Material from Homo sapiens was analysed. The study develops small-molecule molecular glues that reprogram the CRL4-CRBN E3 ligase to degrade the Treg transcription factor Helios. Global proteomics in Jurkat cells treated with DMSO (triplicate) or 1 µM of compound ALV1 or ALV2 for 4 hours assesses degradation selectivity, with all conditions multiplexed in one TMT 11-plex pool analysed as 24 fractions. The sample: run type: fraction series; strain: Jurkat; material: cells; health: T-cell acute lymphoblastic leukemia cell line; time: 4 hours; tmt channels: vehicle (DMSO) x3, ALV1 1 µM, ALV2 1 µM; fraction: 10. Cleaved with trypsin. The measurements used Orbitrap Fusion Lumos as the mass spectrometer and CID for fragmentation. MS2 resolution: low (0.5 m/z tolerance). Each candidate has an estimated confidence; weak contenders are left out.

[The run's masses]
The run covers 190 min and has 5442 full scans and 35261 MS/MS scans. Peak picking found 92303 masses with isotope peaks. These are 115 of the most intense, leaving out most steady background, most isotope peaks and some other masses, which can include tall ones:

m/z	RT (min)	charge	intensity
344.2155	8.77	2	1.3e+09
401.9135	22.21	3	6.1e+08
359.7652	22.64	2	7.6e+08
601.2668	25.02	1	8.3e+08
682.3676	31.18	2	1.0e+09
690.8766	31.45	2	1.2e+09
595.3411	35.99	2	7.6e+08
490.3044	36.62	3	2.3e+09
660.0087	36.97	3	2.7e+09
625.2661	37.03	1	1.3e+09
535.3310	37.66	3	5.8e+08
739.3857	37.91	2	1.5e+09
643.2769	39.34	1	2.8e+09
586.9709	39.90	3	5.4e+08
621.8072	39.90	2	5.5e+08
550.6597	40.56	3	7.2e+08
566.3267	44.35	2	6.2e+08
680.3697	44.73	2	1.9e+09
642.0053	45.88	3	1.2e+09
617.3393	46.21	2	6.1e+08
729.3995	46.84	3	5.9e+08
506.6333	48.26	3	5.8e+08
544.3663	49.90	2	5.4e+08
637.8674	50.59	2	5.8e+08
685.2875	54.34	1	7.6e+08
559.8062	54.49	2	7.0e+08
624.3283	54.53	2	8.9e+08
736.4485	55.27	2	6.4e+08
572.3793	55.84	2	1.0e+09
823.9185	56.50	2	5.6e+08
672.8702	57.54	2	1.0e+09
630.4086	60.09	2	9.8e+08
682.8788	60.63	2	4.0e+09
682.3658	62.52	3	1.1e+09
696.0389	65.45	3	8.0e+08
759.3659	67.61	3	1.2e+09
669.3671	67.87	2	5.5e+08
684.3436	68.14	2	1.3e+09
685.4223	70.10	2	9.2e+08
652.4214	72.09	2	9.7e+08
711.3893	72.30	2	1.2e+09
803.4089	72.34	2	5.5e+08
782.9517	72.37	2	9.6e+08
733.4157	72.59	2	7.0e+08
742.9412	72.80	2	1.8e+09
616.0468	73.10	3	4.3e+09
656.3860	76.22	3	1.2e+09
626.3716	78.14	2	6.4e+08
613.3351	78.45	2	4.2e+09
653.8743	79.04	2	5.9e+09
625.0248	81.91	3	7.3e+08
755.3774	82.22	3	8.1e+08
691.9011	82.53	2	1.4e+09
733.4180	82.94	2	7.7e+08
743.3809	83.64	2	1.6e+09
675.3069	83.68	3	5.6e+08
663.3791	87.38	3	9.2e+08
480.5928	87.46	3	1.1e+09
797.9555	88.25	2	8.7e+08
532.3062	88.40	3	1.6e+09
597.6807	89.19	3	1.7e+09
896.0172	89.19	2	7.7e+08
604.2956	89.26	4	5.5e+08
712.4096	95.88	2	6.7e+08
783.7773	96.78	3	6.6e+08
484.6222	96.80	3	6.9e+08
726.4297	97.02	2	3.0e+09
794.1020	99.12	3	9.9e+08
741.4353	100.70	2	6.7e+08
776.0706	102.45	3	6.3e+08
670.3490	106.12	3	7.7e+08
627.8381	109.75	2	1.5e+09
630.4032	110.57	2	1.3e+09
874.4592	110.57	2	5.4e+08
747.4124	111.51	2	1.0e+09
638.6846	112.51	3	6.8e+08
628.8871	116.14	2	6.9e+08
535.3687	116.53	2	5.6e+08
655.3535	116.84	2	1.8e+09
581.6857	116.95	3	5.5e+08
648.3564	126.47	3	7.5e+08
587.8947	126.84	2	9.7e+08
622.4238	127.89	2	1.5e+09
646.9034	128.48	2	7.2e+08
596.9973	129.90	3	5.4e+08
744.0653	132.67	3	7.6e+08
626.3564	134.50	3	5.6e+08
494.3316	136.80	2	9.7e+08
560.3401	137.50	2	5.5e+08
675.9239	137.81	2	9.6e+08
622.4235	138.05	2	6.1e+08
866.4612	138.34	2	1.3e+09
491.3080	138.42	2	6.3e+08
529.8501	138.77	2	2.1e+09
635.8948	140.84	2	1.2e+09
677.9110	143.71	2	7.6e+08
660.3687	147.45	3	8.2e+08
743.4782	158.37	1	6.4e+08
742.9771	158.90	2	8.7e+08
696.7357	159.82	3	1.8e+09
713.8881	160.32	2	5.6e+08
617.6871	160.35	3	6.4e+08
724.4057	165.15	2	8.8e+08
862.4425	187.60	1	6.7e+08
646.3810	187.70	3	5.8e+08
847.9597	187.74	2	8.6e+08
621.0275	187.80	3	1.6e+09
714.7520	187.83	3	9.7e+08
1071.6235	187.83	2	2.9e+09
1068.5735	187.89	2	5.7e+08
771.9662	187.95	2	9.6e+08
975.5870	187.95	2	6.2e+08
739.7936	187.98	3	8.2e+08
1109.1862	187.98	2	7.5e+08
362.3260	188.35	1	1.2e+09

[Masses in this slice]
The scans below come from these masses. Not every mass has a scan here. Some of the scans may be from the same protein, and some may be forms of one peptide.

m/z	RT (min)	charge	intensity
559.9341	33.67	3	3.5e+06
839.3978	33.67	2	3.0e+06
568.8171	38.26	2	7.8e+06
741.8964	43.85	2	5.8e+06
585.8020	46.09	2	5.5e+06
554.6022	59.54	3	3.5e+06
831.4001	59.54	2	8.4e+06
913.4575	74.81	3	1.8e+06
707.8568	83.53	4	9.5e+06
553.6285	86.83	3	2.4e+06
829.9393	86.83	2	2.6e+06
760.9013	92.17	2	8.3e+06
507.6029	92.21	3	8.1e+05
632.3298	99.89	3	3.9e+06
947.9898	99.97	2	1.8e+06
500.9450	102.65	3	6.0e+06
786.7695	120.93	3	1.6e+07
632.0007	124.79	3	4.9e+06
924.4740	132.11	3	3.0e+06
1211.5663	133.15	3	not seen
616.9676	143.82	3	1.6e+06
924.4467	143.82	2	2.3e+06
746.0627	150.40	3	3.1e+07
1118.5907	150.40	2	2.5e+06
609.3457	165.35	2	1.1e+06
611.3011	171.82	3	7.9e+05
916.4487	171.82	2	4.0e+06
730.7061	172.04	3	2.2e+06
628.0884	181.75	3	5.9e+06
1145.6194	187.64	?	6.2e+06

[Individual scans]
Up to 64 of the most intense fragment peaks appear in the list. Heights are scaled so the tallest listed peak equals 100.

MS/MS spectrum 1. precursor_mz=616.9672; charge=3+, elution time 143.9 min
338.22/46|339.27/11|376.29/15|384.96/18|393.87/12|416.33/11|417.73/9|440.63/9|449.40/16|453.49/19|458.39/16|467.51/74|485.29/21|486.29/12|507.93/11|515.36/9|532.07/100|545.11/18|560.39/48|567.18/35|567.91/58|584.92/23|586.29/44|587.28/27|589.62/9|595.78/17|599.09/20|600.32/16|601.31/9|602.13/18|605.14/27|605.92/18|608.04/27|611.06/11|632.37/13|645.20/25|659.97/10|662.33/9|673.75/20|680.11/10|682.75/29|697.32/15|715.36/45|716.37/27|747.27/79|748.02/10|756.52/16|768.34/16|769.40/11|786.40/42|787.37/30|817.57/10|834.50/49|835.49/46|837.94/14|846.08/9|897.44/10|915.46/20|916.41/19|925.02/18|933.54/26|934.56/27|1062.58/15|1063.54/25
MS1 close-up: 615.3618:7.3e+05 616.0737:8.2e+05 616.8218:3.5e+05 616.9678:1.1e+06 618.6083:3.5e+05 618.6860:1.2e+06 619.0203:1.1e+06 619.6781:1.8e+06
Assignments:
| m/z | ion |
|---|---|
| 338.22 | y2 |
| 485.29 | y3 |
| 586.29 | y4 |
| 715.36 | y5 |
| 786.40 | y6 |
| 393.87 | y6++ |
| 915.46 | y7 |
| 507.93 | y8++ |
| 515.36 | b2 |
| 834.50 | b5 |
| 933.54 | b6 |
| 467.51 | b6++ |
| 1062.58 | b7 |
| 532.07 | b7++ |
| 567.18 | b8++ |
| 697.32 | y5-H2O |
| 458.39 | y7++ or b6-H2O++ |
| 716.37 | y5 13C |
Putative IDs:
* [+229.1629]-VWFGDVEAETM[+15.9949]YR selected as M+1 - 99%

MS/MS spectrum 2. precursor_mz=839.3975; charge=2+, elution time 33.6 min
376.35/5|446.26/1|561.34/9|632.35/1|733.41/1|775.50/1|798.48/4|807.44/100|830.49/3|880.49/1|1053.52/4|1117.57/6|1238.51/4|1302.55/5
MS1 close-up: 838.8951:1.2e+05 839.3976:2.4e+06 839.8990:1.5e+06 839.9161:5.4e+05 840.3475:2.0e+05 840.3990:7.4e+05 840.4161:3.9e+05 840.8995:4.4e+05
Assignments:
| m/z | ion |
|---|---|
| 376.35 | y1 |
| 798.48 | y4 |
| 1117.57 | y7 |
| 446.26 | b2 |
| 561.34 | b3 |
| 632.35 | b4 |
| 733.41 | b5 |
| 880.49 | b6 |
| 1302.55 | b9 |
| 830.49 | parent-H2O++ |
Putative IDs:
* [+229.1629]-SEDATFM[+15.9949]C[+57.0215]DK[+229.1629] - 99%

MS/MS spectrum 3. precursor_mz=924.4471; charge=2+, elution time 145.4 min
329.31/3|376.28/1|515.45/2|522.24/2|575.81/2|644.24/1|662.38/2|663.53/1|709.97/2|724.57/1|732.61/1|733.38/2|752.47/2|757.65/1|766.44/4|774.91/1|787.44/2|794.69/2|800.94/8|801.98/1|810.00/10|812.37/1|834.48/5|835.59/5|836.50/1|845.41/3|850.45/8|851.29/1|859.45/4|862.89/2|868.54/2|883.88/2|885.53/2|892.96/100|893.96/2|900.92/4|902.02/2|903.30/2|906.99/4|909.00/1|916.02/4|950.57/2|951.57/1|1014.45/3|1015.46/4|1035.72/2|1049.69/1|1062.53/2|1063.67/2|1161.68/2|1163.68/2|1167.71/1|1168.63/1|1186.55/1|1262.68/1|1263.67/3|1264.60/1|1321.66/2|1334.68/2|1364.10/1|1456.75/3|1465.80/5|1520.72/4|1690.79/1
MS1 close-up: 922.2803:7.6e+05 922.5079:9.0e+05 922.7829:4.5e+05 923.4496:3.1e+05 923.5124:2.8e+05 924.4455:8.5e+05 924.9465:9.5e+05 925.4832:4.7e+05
Assignments:
| m/z | ion |
|---|---|
| 1014.45 | y8 |
| 329.31 | b1 |
| 662.38 | b3 |
| 834.48 | b5 |
| 663.53 | b3 13C |
Putative IDs:
* [+229.1629]-VWFGDVEAETM[+15.9949]YR - 90%

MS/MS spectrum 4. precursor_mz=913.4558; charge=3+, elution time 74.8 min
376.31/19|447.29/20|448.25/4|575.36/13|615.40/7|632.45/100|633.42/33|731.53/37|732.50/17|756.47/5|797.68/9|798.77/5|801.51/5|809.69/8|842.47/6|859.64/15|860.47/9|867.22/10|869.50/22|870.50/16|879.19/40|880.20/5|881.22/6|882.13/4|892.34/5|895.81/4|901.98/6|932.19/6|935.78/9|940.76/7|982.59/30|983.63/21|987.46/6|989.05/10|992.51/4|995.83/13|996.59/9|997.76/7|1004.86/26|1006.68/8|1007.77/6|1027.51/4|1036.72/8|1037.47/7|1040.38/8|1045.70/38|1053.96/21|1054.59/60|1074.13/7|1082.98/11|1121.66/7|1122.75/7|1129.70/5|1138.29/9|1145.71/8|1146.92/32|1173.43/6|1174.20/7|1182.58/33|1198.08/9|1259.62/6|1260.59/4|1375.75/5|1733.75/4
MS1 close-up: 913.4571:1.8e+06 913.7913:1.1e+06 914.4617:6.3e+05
Assignments: -
Putative IDs: not identified

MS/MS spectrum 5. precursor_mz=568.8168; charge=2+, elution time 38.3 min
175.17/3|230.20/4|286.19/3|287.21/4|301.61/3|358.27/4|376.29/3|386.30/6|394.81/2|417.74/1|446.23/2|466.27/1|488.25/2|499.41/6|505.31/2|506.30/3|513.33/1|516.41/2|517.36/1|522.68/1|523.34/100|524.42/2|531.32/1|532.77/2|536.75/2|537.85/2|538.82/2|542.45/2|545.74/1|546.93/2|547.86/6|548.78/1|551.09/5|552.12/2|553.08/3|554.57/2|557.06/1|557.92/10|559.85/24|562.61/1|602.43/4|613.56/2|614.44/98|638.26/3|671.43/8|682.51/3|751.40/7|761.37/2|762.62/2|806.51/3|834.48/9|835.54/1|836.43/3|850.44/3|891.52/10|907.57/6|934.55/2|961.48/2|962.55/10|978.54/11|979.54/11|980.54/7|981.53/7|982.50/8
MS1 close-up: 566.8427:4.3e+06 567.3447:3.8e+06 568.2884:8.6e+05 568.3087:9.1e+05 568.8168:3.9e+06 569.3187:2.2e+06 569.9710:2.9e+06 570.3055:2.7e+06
Assignments:
| m/z | ion |
|---|---|
| 175.17 | y1 |
| 523.34 | y5 |
| 638.26 | y6 |
| 751.40 | y7 |
| 376.29 | y7++ |
| 850.44 | y8 |
| 287.21 | b1 |
| 386.30 | b2 |
| 499.41 | b3 |
| 614.44 | b4 |
| 671.43 | b5 |
| 834.48 | b6 |
| 891.52 | b7 |
| 962.55 | b8 |
| 286.19 | y3-NH3 |
| 505.31 | y5-H2O |
| 506.30 | y5-NH3 |
| 358.27 | a2 |
| 806.51 | a6 |
| 559.85 | parent-H2O++ |
| 524.42 | y5 13C |
| 835.54 | b6 13C |
Putative IDs:
* [+229.1629]-GVLDGYGAR - 99%

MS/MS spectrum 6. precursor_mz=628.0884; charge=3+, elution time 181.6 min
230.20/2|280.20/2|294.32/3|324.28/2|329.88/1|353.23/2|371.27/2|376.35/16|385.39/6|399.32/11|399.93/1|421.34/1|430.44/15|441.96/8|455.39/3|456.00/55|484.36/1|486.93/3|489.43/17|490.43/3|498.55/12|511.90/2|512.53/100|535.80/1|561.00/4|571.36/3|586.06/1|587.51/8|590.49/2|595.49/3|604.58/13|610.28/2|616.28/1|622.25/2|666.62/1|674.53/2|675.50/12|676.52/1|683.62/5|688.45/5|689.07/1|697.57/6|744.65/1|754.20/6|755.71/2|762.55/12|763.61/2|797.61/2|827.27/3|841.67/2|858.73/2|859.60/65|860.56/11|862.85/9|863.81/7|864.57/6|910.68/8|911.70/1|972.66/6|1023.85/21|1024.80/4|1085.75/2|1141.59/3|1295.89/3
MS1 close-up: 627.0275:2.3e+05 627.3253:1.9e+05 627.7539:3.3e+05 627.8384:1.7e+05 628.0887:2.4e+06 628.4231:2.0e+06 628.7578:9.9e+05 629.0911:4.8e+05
Assignments:
| m/z | ion |
|---|---|
| 376.35 | y1 |
| 489.43 | y2 |
| 675.50 | y3 |
| 762.55 | y4 |
| 859.60 | y5 |
| 430.44 | y5++ |
| 972.66 | y6 |
| 486.93 | y6++ |
| 1085.75 | y7 |
| 1295.89 | y9 |
| 587.51 | b1 |
| 294.32 | b1++ |
| 797.61 | b3 |
| 399.32 | b3++ |
| 910.68 | b4 |
| 456.00 | b4++ |
| 1023.85 | b5 |
| 512.53 | b5++ |
| 561.00 | b6++ |
| 604.58 | b7++ |
| 697.57 | b8++ |
| 754.20 | b9++ |
| 841.67 | y5-H2O |
| 595.49 | b7-H2O++ |
| 622.25 | parent-H2O+++ |
| 490.43 | y2 13C |
| 676.52 | y3 13C |
| 763.61 | y4 13C |
| 860.56 | y5 13C |
| 911.70 | b4 13C |
| 1024.80 | b5 13C |
Putative IDs:
* [+229.1629]-K[+229.1629]PILLPSWIK[+229.1629] - 99%

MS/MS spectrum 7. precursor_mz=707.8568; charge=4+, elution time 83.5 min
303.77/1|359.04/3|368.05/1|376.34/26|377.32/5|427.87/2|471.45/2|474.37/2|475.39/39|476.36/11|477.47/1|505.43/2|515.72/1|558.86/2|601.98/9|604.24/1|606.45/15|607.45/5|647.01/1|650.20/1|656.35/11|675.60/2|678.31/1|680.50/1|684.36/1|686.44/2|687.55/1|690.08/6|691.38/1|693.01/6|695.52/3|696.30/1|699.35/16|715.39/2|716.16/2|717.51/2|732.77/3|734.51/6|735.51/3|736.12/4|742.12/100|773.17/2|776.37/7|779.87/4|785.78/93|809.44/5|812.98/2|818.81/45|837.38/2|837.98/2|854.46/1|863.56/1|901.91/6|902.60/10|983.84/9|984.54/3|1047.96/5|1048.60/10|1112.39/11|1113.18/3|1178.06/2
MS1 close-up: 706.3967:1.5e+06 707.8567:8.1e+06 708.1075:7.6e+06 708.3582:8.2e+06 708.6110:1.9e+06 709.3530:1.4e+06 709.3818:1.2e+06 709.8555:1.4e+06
Assignments:
| m/z | ion |
|---|---|
| 376.34 | y1 |
| 475.39 | y2 |
| 606.45 | y3 |
| 734.51 | y4 |
| 427.87 | b6++ |
| 901.91 | b12++ |
| 601.98 | b12+++ |
| 983.84 | b13++ |
| 656.35 | b13+++ |
| 1047.96 | b14++ |
| 699.35 | b14+++ |
| 1112.39 | b15++ |
| 742.12 | b15+++ |
| 785.78 | b16+++ |
| 818.81 | b17+++ |
| 377.32 | y1 13C |
| 476.36 | y2 13C |
| 607.45 | y3 13C |
| 735.51 | y4 13C |
Putative IDs:
* [+229.1629]-HDSGLDSMK[+229.1629]DEEYEQMVK[+229.1629] - 99%

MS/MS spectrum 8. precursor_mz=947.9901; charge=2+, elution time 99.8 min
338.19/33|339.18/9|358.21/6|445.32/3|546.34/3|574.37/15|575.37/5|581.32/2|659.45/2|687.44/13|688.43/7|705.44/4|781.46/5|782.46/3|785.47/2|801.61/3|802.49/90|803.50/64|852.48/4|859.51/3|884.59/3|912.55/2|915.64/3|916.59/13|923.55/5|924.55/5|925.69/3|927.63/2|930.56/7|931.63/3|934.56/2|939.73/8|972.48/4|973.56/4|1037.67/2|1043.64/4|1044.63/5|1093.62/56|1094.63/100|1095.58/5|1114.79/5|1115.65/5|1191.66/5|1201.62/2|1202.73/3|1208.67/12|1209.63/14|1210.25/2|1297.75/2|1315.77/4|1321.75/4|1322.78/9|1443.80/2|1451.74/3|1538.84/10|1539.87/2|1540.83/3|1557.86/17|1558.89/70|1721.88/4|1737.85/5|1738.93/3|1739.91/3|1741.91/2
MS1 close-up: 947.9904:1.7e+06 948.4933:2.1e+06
Assignments:
| m/z | ion |
|---|---|
| 338.19 | y2 |
| 581.32 | y5 |
| 781.46 | y7 |
| 852.48 | y8 |
| 923.55 | y9 |
| 1093.62 | y11 |
| 1208.67 | y12 |
| 1321.75 | y13 |
| 358.21 | b1 |
| 445.32 | b2 |
| 574.37 | b3 |
| 687.44 | b4 |
| 802.49 | b5 |
| 859.51 | b6 |
| 972.48 | b7 |
| 1043.64 | b8 |
| 1114.79 | b9 |
| 1201.62 | b10 |
| 1557.86 | b14 |
| 1191.66 | y12-NH3 |
| 785.47 | b5-NH3 |
| 1297.75 | b11-NH3 |
| 1540.83 | b14-NH3 |
| 546.34 | a3 |
| 659.45 | a4 |
| 575.37 | b3 13C |
| 688.43 | b4 13C |
| 782.46 | y7 13C |
Putative IDs:
* [+229.1629]-QSELN[+0.9840]GIAASLGADYR - 99%

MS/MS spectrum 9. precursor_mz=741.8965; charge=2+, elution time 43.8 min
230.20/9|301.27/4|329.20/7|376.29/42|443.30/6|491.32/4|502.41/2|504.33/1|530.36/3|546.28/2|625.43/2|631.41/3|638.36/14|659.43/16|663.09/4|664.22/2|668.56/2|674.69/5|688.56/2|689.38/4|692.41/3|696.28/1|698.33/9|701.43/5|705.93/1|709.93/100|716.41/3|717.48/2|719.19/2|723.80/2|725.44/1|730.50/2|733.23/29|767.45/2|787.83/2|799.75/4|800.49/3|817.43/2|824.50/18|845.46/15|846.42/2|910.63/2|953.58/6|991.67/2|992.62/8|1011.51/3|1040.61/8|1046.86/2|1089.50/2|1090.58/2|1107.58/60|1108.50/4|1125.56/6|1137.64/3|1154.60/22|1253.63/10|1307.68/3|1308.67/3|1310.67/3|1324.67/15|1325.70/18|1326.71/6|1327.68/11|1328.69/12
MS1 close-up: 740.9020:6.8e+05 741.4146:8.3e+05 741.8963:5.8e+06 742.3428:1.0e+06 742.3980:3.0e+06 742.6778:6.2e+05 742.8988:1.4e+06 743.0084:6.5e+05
Assignments:
| m/z | ion |
|---|---|
| 376.29 | y1 |
| 491.32 | y2 |
| 638.36 | y3 |
| 824.50 | y5 |
| 953.58 | y6 |
| 1040.61 | y7 |
| 1154.60 | y8 |
| 329.20 | b1 |
| 443.30 | b2 |
| 530.36 | b3 |
| 659.43 | b4 |
| 716.41 | b5 |
| 845.46 | b6 |
| 992.62 | b7 |
| 1107.58 | b8 |
| 1137.64 | y8-NH3 |
| 698.33 | b5-H2O |
| 1090.58 | b8-NH3 |
| 301.27 | a1 |
| 502.41 | a3 |
| 631.41 | a4 |
| 817.43 | a6 |
| 733.23 | parent-H2O++ |
| 717.48 | b5 13C |
| 846.42 | b6 13C |
| 1108.50 | b8 13C |
Putative IDs:
* [+229.1629]-VNSEGEFDK[+229.1629] - 99%

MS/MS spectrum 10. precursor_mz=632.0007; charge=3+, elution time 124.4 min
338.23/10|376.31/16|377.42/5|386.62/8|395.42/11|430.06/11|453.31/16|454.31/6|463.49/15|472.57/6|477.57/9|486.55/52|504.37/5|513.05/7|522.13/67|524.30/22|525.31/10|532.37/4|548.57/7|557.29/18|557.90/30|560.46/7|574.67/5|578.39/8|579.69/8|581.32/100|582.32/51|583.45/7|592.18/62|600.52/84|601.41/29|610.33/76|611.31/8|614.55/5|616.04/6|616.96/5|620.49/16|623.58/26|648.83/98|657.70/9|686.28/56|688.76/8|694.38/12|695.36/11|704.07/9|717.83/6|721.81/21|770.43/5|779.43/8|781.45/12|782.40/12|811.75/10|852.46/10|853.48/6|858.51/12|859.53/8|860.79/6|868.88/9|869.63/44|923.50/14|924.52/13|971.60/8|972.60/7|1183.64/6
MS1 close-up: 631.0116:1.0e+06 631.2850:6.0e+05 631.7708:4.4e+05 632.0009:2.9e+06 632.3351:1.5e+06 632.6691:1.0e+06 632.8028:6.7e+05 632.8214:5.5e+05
Against scan 8, this peptide measures about 0.99 Da lighter. Recurring here: scan 8's y2, y5, y7, y8 and y9.
Assignments:
| m/z | ion |
|---|---|
| 338.23 | y2 |
| 453.31 | y3 |
| 524.30 | y4 |
| 581.32 | y5 |
| 694.38 | y6 |
| 781.45 | y7 |
| 852.46 | y8 |
| 923.50 | y9 |
| 858.51 | b6 |
| 971.60 | b7 |
| 486.55 | b7++ |
| 522.13 | b8++ |
| 657.70 | b11++ |
| 686.28 | b12++ |
| 513.05 | b8-H2O++ |
| 548.57 | b9-H2O++ |
| 1183.64 | b10-NH3 |
| 592.18 | b10-H2O++ |
| 557.29 | b3-NH3 or b9++ |
| 454.31 | y3 13C |
| 525.31 | y4 13C |
| 582.32 | y5 13C |
| 853.48 | y8 13C |
Putative IDs:
* [+229.1629]-QSELNGIAASLGADYR - 90%

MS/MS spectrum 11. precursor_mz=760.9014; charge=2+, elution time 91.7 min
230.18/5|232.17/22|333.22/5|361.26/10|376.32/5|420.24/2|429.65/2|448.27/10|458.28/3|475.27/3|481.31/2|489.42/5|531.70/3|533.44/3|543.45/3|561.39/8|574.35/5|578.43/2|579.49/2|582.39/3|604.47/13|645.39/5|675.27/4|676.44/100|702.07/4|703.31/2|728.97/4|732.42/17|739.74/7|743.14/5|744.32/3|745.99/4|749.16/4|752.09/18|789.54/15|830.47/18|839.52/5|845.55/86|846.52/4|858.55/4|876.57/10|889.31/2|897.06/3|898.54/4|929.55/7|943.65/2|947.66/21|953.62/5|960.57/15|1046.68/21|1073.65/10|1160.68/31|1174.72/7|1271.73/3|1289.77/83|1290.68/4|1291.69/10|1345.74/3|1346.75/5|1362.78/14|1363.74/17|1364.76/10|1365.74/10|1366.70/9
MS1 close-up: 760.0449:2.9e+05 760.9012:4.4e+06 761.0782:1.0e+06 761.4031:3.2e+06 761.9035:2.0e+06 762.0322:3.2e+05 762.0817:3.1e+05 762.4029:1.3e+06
Assignments:
| m/z | ion |
|---|---|
| 232.17 | y2 |
| 475.27 | y4 |
| 574.35 | y5 |
| 645.39 | y6 |
| 732.42 | y7 |
| 845.55 | y8 |
| 960.57 | y9 |
| 1073.65 | y10 |
| 1160.68 | y11 |
| 361.26 | b1 |
| 448.27 | b2 |
| 561.39 | b3 |
| 676.44 | b4 |
| 789.54 | b5 |
| 876.57 | b6 |
| 947.66 | b7 |
| 1046.68 | b8 |
| 1174.72 | b9 |
| 1289.77 | b10 |
| 1346.75 | b11 |
| 458.28 | y4-NH3 |
| 543.45 | b3-H2O |
| 858.55 | b6-H2O |
| 929.55 | b7-H2O |
| 1271.73 | b10-H2O |
| 333.22 | a1 |
| 420.24 | a2 |
| 533.44 | a3 |
| 752.09 | parent-H2O++ |
| 846.52 | y8 13C |
| 1290.68 | b10 13C |
Putative IDs:
* [+229.1629]-MSLDISAVQDGR - 99%

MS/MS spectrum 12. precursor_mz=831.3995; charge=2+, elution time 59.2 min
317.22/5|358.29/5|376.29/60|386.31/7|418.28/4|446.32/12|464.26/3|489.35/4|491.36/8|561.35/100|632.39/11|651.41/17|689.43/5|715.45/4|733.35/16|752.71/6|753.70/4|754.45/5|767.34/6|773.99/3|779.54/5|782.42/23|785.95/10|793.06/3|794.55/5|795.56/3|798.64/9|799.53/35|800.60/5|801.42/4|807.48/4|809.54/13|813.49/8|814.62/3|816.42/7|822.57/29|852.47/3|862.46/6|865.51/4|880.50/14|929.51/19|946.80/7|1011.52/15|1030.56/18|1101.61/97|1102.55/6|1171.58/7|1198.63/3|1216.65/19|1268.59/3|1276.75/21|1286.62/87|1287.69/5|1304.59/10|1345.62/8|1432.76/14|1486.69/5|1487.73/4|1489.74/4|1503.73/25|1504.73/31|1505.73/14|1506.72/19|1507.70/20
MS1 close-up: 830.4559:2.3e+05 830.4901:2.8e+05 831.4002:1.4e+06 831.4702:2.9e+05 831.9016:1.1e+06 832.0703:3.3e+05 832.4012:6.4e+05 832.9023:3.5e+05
Compared with scan 2, the neutral mass is about 16.00 Da lighter. The peaks in common include scan 2's b2, b3, b4, b5, b6 and y1. Moved by the same mass: scan 2's b9 to 1286.62, y4 to 782.42, y7 to 1101.61.
Assignments:
| m/z | ion |
|---|---|
| 376.29 | y1 |
| 491.36 | y2 |
| 651.41 | y3 |
| 782.42 | y4 |
| 929.51 | y5 |
| 1030.56 | y6 |
| 1101.61 | y7 |
| 1216.65 | y8 |
| 1345.62 | y9 |
| 317.22 | b1 |
| 446.32 | b2 |
| 561.35 | b3 |
| 632.39 | b4 |
| 733.35 | b5 |
| 880.50 | b6 |
| 1011.52 | b7 |
| 1171.58 | b8 |
| 1286.62 | b9 |
| 358.29 | y1-H2O |
| 1198.63 | y8-H2O |
| 715.45 | b5-H2O |
| 862.46 | b6-H2O |
| 1268.59 | b9-H2O |
| 418.28 | a2 |
| 852.47 | a6 |
| 822.57 | parent-H2O++ |
| 1102.55 | y7 13C |
| 1287.69 | b9 13C |
Putative IDs:
* [+229.1629]-SEDATFMC[+57.0215]DK[+229.1629] - 99%

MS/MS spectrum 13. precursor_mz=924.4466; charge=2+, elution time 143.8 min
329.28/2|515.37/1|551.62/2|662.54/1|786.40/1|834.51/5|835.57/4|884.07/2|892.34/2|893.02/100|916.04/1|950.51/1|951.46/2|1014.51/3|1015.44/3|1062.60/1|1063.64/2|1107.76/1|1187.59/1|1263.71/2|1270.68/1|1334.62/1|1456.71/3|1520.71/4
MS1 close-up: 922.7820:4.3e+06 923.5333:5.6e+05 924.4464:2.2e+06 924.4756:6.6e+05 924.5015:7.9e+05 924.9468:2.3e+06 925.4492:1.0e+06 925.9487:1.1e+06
The same precursor as scan 3, but 2 min earlier. Shared peaks include scan 3's b1, b5 and y8.
Assignments:
| m/z | ion |
|---|---|
| 1014.51 | y8 |
| 329.28 | b1 |
| 515.37 | b2 |
| 834.51 | b5 |
| 1062.60 | b7 |
Putative IDs:
* [+229.1629]-VWFGDVEAETM[+15.9949]YR - 90%

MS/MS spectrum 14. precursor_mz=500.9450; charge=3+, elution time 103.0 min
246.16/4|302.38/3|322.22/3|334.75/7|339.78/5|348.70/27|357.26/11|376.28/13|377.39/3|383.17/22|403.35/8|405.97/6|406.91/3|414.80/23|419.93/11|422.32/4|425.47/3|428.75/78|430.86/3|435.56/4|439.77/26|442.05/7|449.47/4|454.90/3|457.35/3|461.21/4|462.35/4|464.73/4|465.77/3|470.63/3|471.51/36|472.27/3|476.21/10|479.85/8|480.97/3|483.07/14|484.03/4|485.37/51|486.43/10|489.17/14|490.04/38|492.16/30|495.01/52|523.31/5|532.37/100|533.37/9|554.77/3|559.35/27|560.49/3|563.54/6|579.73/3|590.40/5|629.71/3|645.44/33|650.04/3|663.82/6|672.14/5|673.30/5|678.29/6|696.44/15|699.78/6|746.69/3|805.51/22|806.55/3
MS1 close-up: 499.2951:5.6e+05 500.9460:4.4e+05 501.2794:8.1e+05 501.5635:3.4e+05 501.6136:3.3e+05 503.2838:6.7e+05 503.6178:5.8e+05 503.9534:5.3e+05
Assignments:
| m/z | ion |
|---|---|
| 322.22 | y2 |
| 532.37 | y4 |
| 645.44 | y5 |
| 805.51 | y6 |
| 403.35 | y6++ |
| 471.51 | y7++ |
| 559.35 | b3 |
| 696.44 | b4 |
| 348.70 | b4++ |
| 428.75 | b5++ |
| 485.37 | b6++ |
| 590.40 | b8++ |
| 419.93 | b5-H2O++ |
| 476.21 | b6-H2O++ |
| 495.01 | parent-H2O+++ |
| 533.37 | y4 13C |
| 560.49 | b3 13C |
| 806.55 | y6 13C |
Putative IDs:
* [+229.1629]-LTDHC[+57.0215]LPLFR - 99%

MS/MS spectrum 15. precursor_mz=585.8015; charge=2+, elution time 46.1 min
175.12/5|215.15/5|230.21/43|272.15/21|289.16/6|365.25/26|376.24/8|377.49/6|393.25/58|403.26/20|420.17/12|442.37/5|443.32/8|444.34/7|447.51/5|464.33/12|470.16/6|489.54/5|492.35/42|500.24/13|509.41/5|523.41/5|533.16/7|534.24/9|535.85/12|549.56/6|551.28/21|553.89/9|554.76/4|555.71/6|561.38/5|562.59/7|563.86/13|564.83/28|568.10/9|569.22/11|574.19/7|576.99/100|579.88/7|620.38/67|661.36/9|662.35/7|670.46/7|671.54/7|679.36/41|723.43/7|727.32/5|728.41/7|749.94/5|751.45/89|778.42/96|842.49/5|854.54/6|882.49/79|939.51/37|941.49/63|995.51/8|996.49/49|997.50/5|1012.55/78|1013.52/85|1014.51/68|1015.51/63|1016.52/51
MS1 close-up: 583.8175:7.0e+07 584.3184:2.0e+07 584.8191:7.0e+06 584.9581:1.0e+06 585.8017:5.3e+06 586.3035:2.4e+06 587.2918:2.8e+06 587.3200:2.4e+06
Assignments:
| m/z | ion |
|---|---|
| 175.12 | y1 |
| 289.16 | y3 |
| 420.17 | y4 |
| 551.28 | y5 |
| 679.36 | y6 |
| 778.42 | y7 |
| 393.25 | b1 |
| 492.35 | b2 |
| 620.38 | b3 |
| 751.45 | b4 |
| 882.49 | b5 |
| 939.51 | b6 |
| 996.49 | b7 |
| 215.15 | y2-NH3 |
| 272.15 | y3-NH3 |
| 403.26 | y4-NH3 |
| 534.24 | y5-NH3 |
| 661.36 | y6-H2O |
| 365.25 | a1 |
| 464.33 | a2 |
| 723.43 | a4 |
| 854.54 | a5 |
| 576.99 | parent-H2O++ |
| 997.50 | b7 13C |
Putative IDs:
* [+229.1629]-YVQMMGGR - 99%

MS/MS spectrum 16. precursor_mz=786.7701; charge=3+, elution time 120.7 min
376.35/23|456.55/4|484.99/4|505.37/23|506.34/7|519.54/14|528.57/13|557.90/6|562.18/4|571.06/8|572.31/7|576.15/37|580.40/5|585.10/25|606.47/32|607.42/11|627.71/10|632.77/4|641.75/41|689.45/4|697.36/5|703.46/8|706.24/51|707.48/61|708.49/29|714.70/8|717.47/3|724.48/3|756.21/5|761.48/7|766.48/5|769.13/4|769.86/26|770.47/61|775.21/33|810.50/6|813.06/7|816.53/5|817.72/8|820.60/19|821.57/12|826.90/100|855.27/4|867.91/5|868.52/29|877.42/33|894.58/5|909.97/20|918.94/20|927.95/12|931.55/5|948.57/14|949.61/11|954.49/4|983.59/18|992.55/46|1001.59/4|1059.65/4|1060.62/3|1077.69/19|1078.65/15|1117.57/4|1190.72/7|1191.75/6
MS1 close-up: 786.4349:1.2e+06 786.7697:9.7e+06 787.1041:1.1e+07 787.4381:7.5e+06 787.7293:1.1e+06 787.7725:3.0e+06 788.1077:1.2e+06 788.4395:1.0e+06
Assignments:
| m/z | ion |
|---|---|
| 376.35 | y1 |
| 505.37 | y2 |
| 606.47 | y3 |
| 707.48 | y4 |
| 820.60 | y5 |
| 948.57 | y6 |
| 1077.69 | y7 |
| 1190.72 | y8 |
| 724.48 | y11++ |
| 775.21 | y12++ |
| 572.31 | b3 |
| 810.50 | b5 |
| 484.99 | b7++ |
| 528.57 | b8++ |
| 585.10 | b9++ |
| 641.75 | b10++ |
| 706.24 | b11++ |
| 769.86 | b12++ |
| 826.90 | b13++ |
| 877.42 | b14++ |
| 927.95 | b15++ |
| 689.45 | y4-H2O |
| 931.55 | y6-NH3 |
| 1059.65 | y7-H2O |
| 519.54 | b8-H2O++ |
| 817.72 | b13-H2O++ |
| 506.34 | y2 13C |
| 607.42 | y3 13C |
| 708.49 | y4 13C |
| 821.57 | y5 13C |
| 1078.65 | y7 13C |
Putative IDs:
* [+229.1629]-NVETHTGSLIEQLTTEK[+229.1629] - 99%

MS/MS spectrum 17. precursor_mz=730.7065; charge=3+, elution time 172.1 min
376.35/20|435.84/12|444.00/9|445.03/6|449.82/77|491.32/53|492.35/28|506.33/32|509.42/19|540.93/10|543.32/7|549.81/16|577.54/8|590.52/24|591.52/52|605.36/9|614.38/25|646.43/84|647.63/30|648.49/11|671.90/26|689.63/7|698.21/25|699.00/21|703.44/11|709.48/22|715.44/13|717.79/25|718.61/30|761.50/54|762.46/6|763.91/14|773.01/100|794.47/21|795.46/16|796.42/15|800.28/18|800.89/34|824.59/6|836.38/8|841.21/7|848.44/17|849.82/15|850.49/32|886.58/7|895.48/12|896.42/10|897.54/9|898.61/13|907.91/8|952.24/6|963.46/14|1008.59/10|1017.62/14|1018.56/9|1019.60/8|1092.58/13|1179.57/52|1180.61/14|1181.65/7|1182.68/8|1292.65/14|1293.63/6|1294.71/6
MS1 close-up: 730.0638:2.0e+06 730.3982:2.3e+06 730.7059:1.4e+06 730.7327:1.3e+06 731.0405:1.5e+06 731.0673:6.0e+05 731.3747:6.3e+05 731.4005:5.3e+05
Assignments:
| m/z | ion |
|---|---|
| 646.43 | y5 |
| 848.44 | y7 |
| 963.46 | y8 |
| 1092.58 | y9 |
| 1179.57 | y10 |
| 590.52 | y10++ |
| 1292.65 | y11 |
| 824.59 | y14++ |
| 543.32 | b3 |
| 898.61 | b6 |
| 449.82 | b6++ |
| 506.33 | b7++ |
| 549.81 | b8++ |
| 671.90 | b10++ |
| 773.01 | b12++ |
| 952.24 | b15++ |
| 1008.59 | b16++ |
| 540.93 | b8-H2O++ |
| 605.36 | b9-H2O++ |
| 763.91 | b12-H2O++ |
| 614.38 | b4 or b9++ |
| 715.44 | b11++ or y12++ |
| 761.50 | b5 or y6 |
| 1180.61 | y10 13C |
| 1293.63 | y11 13C |
Putative IDs:
* [+229.1629]-LAEAFHISEDSDPFNIR - 99%

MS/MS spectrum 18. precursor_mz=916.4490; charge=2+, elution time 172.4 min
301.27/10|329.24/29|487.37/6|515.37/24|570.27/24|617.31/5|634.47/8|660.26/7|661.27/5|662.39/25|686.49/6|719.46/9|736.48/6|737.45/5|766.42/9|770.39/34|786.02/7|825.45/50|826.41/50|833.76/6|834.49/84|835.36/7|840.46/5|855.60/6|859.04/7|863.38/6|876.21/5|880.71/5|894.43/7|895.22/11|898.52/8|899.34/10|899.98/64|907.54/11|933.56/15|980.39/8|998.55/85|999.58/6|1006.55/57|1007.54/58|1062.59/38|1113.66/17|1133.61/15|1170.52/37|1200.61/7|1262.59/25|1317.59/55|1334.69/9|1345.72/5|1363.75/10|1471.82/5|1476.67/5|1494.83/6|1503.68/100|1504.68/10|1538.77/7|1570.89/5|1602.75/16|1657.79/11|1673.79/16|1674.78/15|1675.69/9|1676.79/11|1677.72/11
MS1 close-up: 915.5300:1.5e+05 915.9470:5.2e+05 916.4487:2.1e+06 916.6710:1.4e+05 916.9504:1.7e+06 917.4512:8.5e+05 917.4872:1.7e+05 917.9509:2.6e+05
Against scan 13, the neutral mass is about 16.00 Da lighter. Shared peaks include scan 13's b1, b2, b5 and b7. Shifted by that mass: scan 13's y8 to 998.55.
Assignments:
| m/z | ion |
|---|---|
| 570.27 | y4 |
| 770.39 | y6 |
| 899.34 | y7 |
| 998.55 | y8 |
| 1113.66 | y9 |
| 1170.52 | y10 |
| 1317.59 | y11 |
| 1503.68 | y12 |
| 329.24 | b1 |
| 515.37 | b2 |
| 662.39 | b3 |
| 719.46 | b4 |
| 834.49 | b5 |
| 933.56 | b6 |
| 1062.59 | b7 |
| 1133.61 | b8 |
| 1262.59 | b9 |
| 1363.75 | b10 |
| 1494.83 | b11 |
| 1657.79 | b12 |
| 980.39 | y8-H2O |
| 1345.72 | b10-H2O |
| 1476.67 | b11-H2O |
| 301.27 | a1 |
| 487.37 | a2 |
| 634.47 | a3 |
| 907.54 | parent-H2O++ |
| 835.36 | b5 13C |
| 999.58 | y8 13C |
| 1504.68 | y12 13C |
Putative IDs:
* [+229.1629]-VWFGDVEAETMYR - 99%

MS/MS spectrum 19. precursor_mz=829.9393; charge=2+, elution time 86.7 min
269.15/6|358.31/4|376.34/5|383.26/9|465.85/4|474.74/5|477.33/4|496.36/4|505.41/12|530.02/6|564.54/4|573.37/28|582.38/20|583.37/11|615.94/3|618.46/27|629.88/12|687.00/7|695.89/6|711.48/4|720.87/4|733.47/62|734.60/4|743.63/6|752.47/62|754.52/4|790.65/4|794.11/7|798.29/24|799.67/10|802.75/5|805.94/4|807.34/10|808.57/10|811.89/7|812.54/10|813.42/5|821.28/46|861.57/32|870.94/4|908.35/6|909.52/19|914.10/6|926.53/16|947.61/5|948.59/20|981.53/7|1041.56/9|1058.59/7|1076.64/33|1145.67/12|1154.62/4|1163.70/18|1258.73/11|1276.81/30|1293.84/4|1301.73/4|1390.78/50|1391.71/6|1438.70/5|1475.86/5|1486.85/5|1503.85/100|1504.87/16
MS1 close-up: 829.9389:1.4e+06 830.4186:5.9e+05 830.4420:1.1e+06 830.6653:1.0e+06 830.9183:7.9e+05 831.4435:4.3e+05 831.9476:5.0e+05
Assignments:
| m/z | ion |
|---|---|
| 269.15 | y2 |
| 383.26 | y3 |
| 496.36 | y4 |
| 583.37 | y5 |
| 711.48 | y6 |
| 798.29 | y7 |
| 926.53 | y8 |
| 1041.56 | y9 |
| 1154.62 | y10 |
| 1301.73 | y11 |
| 687.00 | y12++ |
| 358.31 | b2 |
| 505.41 | b3 |
| 618.46 | b4 |
| 733.47 | b5 |
| 861.57 | b6 |
| 948.59 | b7 |
| 1076.64 | b8 |
| 1163.70 | b9 |
| 1276.81 | b10 |
| 1390.78 | b11 |
| 1503.85 | b12 |
| 909.52 | y8-NH3 |
| 1058.59 | b8-H2O |
| 1145.67 | b9-H2O |
| 1258.73 | b10-H2O |
| 1486.85 | b12-NH3 |
| 477.33 | a3 |
| 1475.86 | a12 |
| 821.28 | parent-H2O++ |
| 734.60 | b5 13C |
| 1391.71 | b11 13C |
| 1504.87 | b12 13C |
Putative IDs:
* [+229.1629]-GAFIDQSQSLNIH - 99%

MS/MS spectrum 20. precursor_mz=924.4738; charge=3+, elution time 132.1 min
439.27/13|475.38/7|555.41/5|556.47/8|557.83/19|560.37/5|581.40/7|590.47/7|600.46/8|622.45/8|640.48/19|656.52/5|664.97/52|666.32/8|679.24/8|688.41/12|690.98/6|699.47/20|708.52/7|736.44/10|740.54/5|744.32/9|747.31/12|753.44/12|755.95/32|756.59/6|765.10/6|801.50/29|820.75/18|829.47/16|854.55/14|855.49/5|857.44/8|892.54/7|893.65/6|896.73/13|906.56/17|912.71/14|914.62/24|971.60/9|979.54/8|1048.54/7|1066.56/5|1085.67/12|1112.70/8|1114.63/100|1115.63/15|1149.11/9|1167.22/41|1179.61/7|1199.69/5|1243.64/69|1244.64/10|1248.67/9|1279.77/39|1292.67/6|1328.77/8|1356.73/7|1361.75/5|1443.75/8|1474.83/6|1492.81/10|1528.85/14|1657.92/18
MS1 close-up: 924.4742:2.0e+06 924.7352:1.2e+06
Assignments:
| m/z | ion |
|---|---|
| 439.27 | y3 |
| 666.32 | y5 |
| 753.44 | y6 |
| 854.55 | y7 |
| 1114.63 | y9 |
| 557.83 | y9++ |
| 1243.64 | y10 |
| 622.45 | y10++ |
| 1356.73 | y11 |
| 679.24 | y11++ |
| 1443.75 | y12 |
| 560.37 | b4 |
| 688.41 | b5 |
| 801.50 | b6 |
| 914.62 | b7 |
| 971.60 | b8 |
| 1085.67 | b9 |
| 1199.69 | b10 |
| 600.46 | b10++ |
| 1328.77 | b11 |
| 664.97 | b11++ |
| 708.52 | b12++ |
| 1528.85 | b13 |
| 765.10 | b13++ |
| 1657.92 | b14 |
| 829.47 | b14++ |
| 1167.22 | b20++ |
| 1248.67 | b21++ |
| 736.44 | y6-NH3 |
| 699.47 | b12-H2O++ |
| 755.95 | b13-H2O++ |
| 820.75 | b14-H2O++ |
| 855.49 | y7 13C |
| 1115.63 | y9 13C |
| 1244.64 | y10 13C |
Putative IDs:
* [+229.1629]-ASTAQILGNNESIEPYTSNIYTR - 99%

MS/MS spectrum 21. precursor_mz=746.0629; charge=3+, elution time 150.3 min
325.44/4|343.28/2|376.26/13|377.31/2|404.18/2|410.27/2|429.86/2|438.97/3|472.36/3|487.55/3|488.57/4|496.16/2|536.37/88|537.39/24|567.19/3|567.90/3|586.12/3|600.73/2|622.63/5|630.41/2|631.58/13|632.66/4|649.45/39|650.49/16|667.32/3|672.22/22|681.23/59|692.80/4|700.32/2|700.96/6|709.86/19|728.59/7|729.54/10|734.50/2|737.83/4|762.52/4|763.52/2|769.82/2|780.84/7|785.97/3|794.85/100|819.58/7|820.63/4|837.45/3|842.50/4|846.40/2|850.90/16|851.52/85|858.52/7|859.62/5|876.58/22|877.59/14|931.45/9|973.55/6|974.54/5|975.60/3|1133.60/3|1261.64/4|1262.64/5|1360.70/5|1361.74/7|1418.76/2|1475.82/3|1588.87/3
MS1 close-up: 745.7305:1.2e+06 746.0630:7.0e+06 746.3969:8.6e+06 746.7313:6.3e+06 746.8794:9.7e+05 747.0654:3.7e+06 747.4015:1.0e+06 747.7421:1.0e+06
Assignments:
| m/z | ion |
|---|---|
| 376.26 | y1 |
| 536.37 | y2 |
| 649.45 | y3 |
| 325.44 | y3++ |
| 762.52 | y4 |
| 819.58 | y5 |
| 410.27 | y5++ |
| 876.58 | y6 |
| 438.97 | y6++ |
| 343.28 | b1 |
| 472.36 | b2 |
| 630.41 | b4 |
| 973.55 | b7 |
| 1133.60 | b8 |
| 1261.64 | b9 |
| 631.58 | b9++ |
| 1360.70 | b10 |
| 681.23 | b10++ |
| 794.85 | b13++ |
| 850.90 | b14++ |
| 931.45 | b15++ |
| 1361.74 | y10-NH3 |
| 1588.87 | y12-H2O |
| 672.22 | b10-H2O++ |
| 377.31 | y1 13C |
| 537.39 | y2 13C |
| 650.49 | y3 13C |
| 763.52 | y4 13C |
| 820.63 | y5 13C |
| 877.59 | y6 13C |
Putative IDs:
* [+229.1629]-LEGTDLDC[+57.0215]QVGGLIC[+57.0215]K[+229.1629] - 99%

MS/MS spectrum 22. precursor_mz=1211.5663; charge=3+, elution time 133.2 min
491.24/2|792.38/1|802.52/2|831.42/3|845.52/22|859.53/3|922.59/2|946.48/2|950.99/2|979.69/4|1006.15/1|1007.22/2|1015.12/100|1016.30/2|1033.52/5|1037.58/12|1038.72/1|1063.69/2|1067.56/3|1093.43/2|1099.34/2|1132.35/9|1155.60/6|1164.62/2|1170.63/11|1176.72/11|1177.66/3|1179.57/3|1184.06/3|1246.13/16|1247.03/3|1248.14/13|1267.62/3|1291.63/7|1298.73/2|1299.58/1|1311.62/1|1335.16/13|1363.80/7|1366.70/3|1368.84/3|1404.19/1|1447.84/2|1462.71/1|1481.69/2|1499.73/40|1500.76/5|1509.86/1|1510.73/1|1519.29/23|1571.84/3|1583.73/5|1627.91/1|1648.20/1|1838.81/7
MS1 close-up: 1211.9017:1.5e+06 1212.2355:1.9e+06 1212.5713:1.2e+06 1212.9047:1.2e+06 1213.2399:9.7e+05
Assignments: -
Putative IDs: no peptide assigned

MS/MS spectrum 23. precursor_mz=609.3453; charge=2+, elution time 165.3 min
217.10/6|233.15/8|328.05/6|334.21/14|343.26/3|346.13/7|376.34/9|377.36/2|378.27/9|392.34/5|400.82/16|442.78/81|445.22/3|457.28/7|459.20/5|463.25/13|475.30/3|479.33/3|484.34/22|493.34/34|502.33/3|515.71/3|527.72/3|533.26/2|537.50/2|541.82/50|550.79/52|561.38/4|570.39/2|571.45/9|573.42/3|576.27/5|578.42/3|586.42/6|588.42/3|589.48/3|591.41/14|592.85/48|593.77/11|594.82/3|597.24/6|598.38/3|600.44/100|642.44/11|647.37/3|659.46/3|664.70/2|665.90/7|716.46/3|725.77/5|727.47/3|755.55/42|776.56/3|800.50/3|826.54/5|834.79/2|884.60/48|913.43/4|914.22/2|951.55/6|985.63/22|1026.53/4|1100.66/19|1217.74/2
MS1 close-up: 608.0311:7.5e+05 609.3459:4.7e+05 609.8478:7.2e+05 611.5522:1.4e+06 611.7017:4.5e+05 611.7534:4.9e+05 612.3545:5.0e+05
Assignments:
| m/z | ion |
|---|---|
| 233.15 | y2 |
| 334.21 | y3 |
| 463.25 | y4 |
| 576.27 | y5 |
| 647.37 | y6 |
| 776.56 | y7 |
| 343.26 | b1 |
| 571.45 | b3 |
| 642.44 | b4 |
| 755.55 | b5 |
| 884.60 | b6 |
| 985.63 | b7 |
| 1100.66 | b8 |
| 445.22 | y4-H2O |
| 600.44 | parent-H2O++ |
Putative IDs:
* [+229.1629]-IVEALETDV - 99%

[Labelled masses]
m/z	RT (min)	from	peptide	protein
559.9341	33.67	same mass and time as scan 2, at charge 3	[+229.1629]-SEDATFM[+15.9949]C[+57.0215]DK[+229.1629]	NFX1
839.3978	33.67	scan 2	[+229.1629]-SEDATFM[+15.9949]C[+57.0215]DK[+229.1629]	NFX1
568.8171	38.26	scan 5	[+229.1629]-GVLDGYGAR	NFX1
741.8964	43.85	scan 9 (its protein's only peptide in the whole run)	[+229.1629]-VNSEGEFDK[+229.1629]	USP33 (rests on one peptide)
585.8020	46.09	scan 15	[+229.1629]-YVQMMGGR	TOPBP1
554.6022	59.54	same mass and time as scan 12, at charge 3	[+229.1629]-SEDATFMC[+57.0215]DK[+229.1629]	NFX1
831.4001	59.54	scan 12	[+229.1629]-SEDATFMC[+57.0215]DK[+229.1629]	NFX1
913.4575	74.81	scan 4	unassigned	-
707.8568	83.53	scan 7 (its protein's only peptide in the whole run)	[+229.1629]-HDSGLDSMK[+229.1629]DEEYEQMVK[+229.1629]	NFKBIA (rests on one peptide)
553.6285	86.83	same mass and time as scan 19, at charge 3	[+229.1629]-GAFIDQSQSLNIH	RRM1
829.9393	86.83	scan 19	[+229.1629]-GAFIDQSQSLNIH	RRM1
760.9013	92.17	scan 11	[+229.1629]-MSLDISAVQDGR	TOPBP1
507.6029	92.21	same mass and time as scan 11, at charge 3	[+229.1629]-MSLDISAVQDGR	TOPBP1
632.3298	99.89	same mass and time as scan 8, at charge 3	[+229.1629]-QSELN[+0.9840]GIAASLGADYR	TOPBP1
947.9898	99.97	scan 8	[+229.1629]-QSELN[+0.9840]GIAASLGADYR	TOPBP1
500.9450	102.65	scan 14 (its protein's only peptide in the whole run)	[+229.1629]-LTDHC[+57.0215]LPLFR	FBXL19 (rests on one peptide)
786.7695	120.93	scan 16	[+229.1629]-NVETHTGSLIEQLTTEK[+229.1629]	NFX1
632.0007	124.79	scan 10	[+229.1629]-QSELNGIAASLGADYR	TOPBP1
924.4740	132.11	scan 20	[+229.1629]-ASTAQILGNNESIEPYTSNIYTR	RRM1
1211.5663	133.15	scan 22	unassigned	-
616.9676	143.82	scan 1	[+229.1629]-VWFGDVEAETM[+15.9949]YR selected as M+1	RBPJ (or a close relative)
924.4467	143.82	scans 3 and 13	[+229.1629]-VWFGDVEAETM[+15.9949]YR	RBPJ (or a close relative)
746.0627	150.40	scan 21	[+229.1629]-LEGTDLDC[+57.0215]QVGGLIC[+57.0215]K[+229.1629]	DHX38
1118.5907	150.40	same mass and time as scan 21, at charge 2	[+229.1629]-LEGTDLDC[+57.0215]QVGGLIC[+57.0215]K[+229.1629]	DHX38
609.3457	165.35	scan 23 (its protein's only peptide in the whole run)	[+229.1629]-IVEALETDV	PBK (rests on one peptide)
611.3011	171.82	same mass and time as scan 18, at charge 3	[+229.1629]-VWFGDVEAETMYR	RBPJ (or a close relative)
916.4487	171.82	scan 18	[+229.1629]-VWFGDVEAETMYR	RBPJ (or a close relative)
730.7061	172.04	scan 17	[+229.1629]-LAEAFHISEDSDPFNIR	NFX1
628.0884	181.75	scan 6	[+229.1629]-K[+229.1629]PILLPSWIK[+229.1629]	TOPBP1
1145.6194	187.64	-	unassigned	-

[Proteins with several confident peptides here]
- Scans 2, 5, 12, 16 and 17: 4 peptides of Transcriptional repressor NF-X1 (NFX1, Q12986). These scans cover residues 226-234, 339-355, 677-686 and 960-976 of its 1120 residues.
- Scans 6, 8, 10, 11 and 15: 4 peptides of DNA topoisomerase 2-binding protein 1 (TOPBP1, Q92547). These scans cover residues 127-134, 164-173, 920-935 and 997-1008 of its 1522 residues.
- Scans 19 and 20: 2 peptides of Ribonucleoside-diphosphate reductase large subunit (RRM1, P23921). These scans cover residues 605-627 and 699-711 of its 792 residues.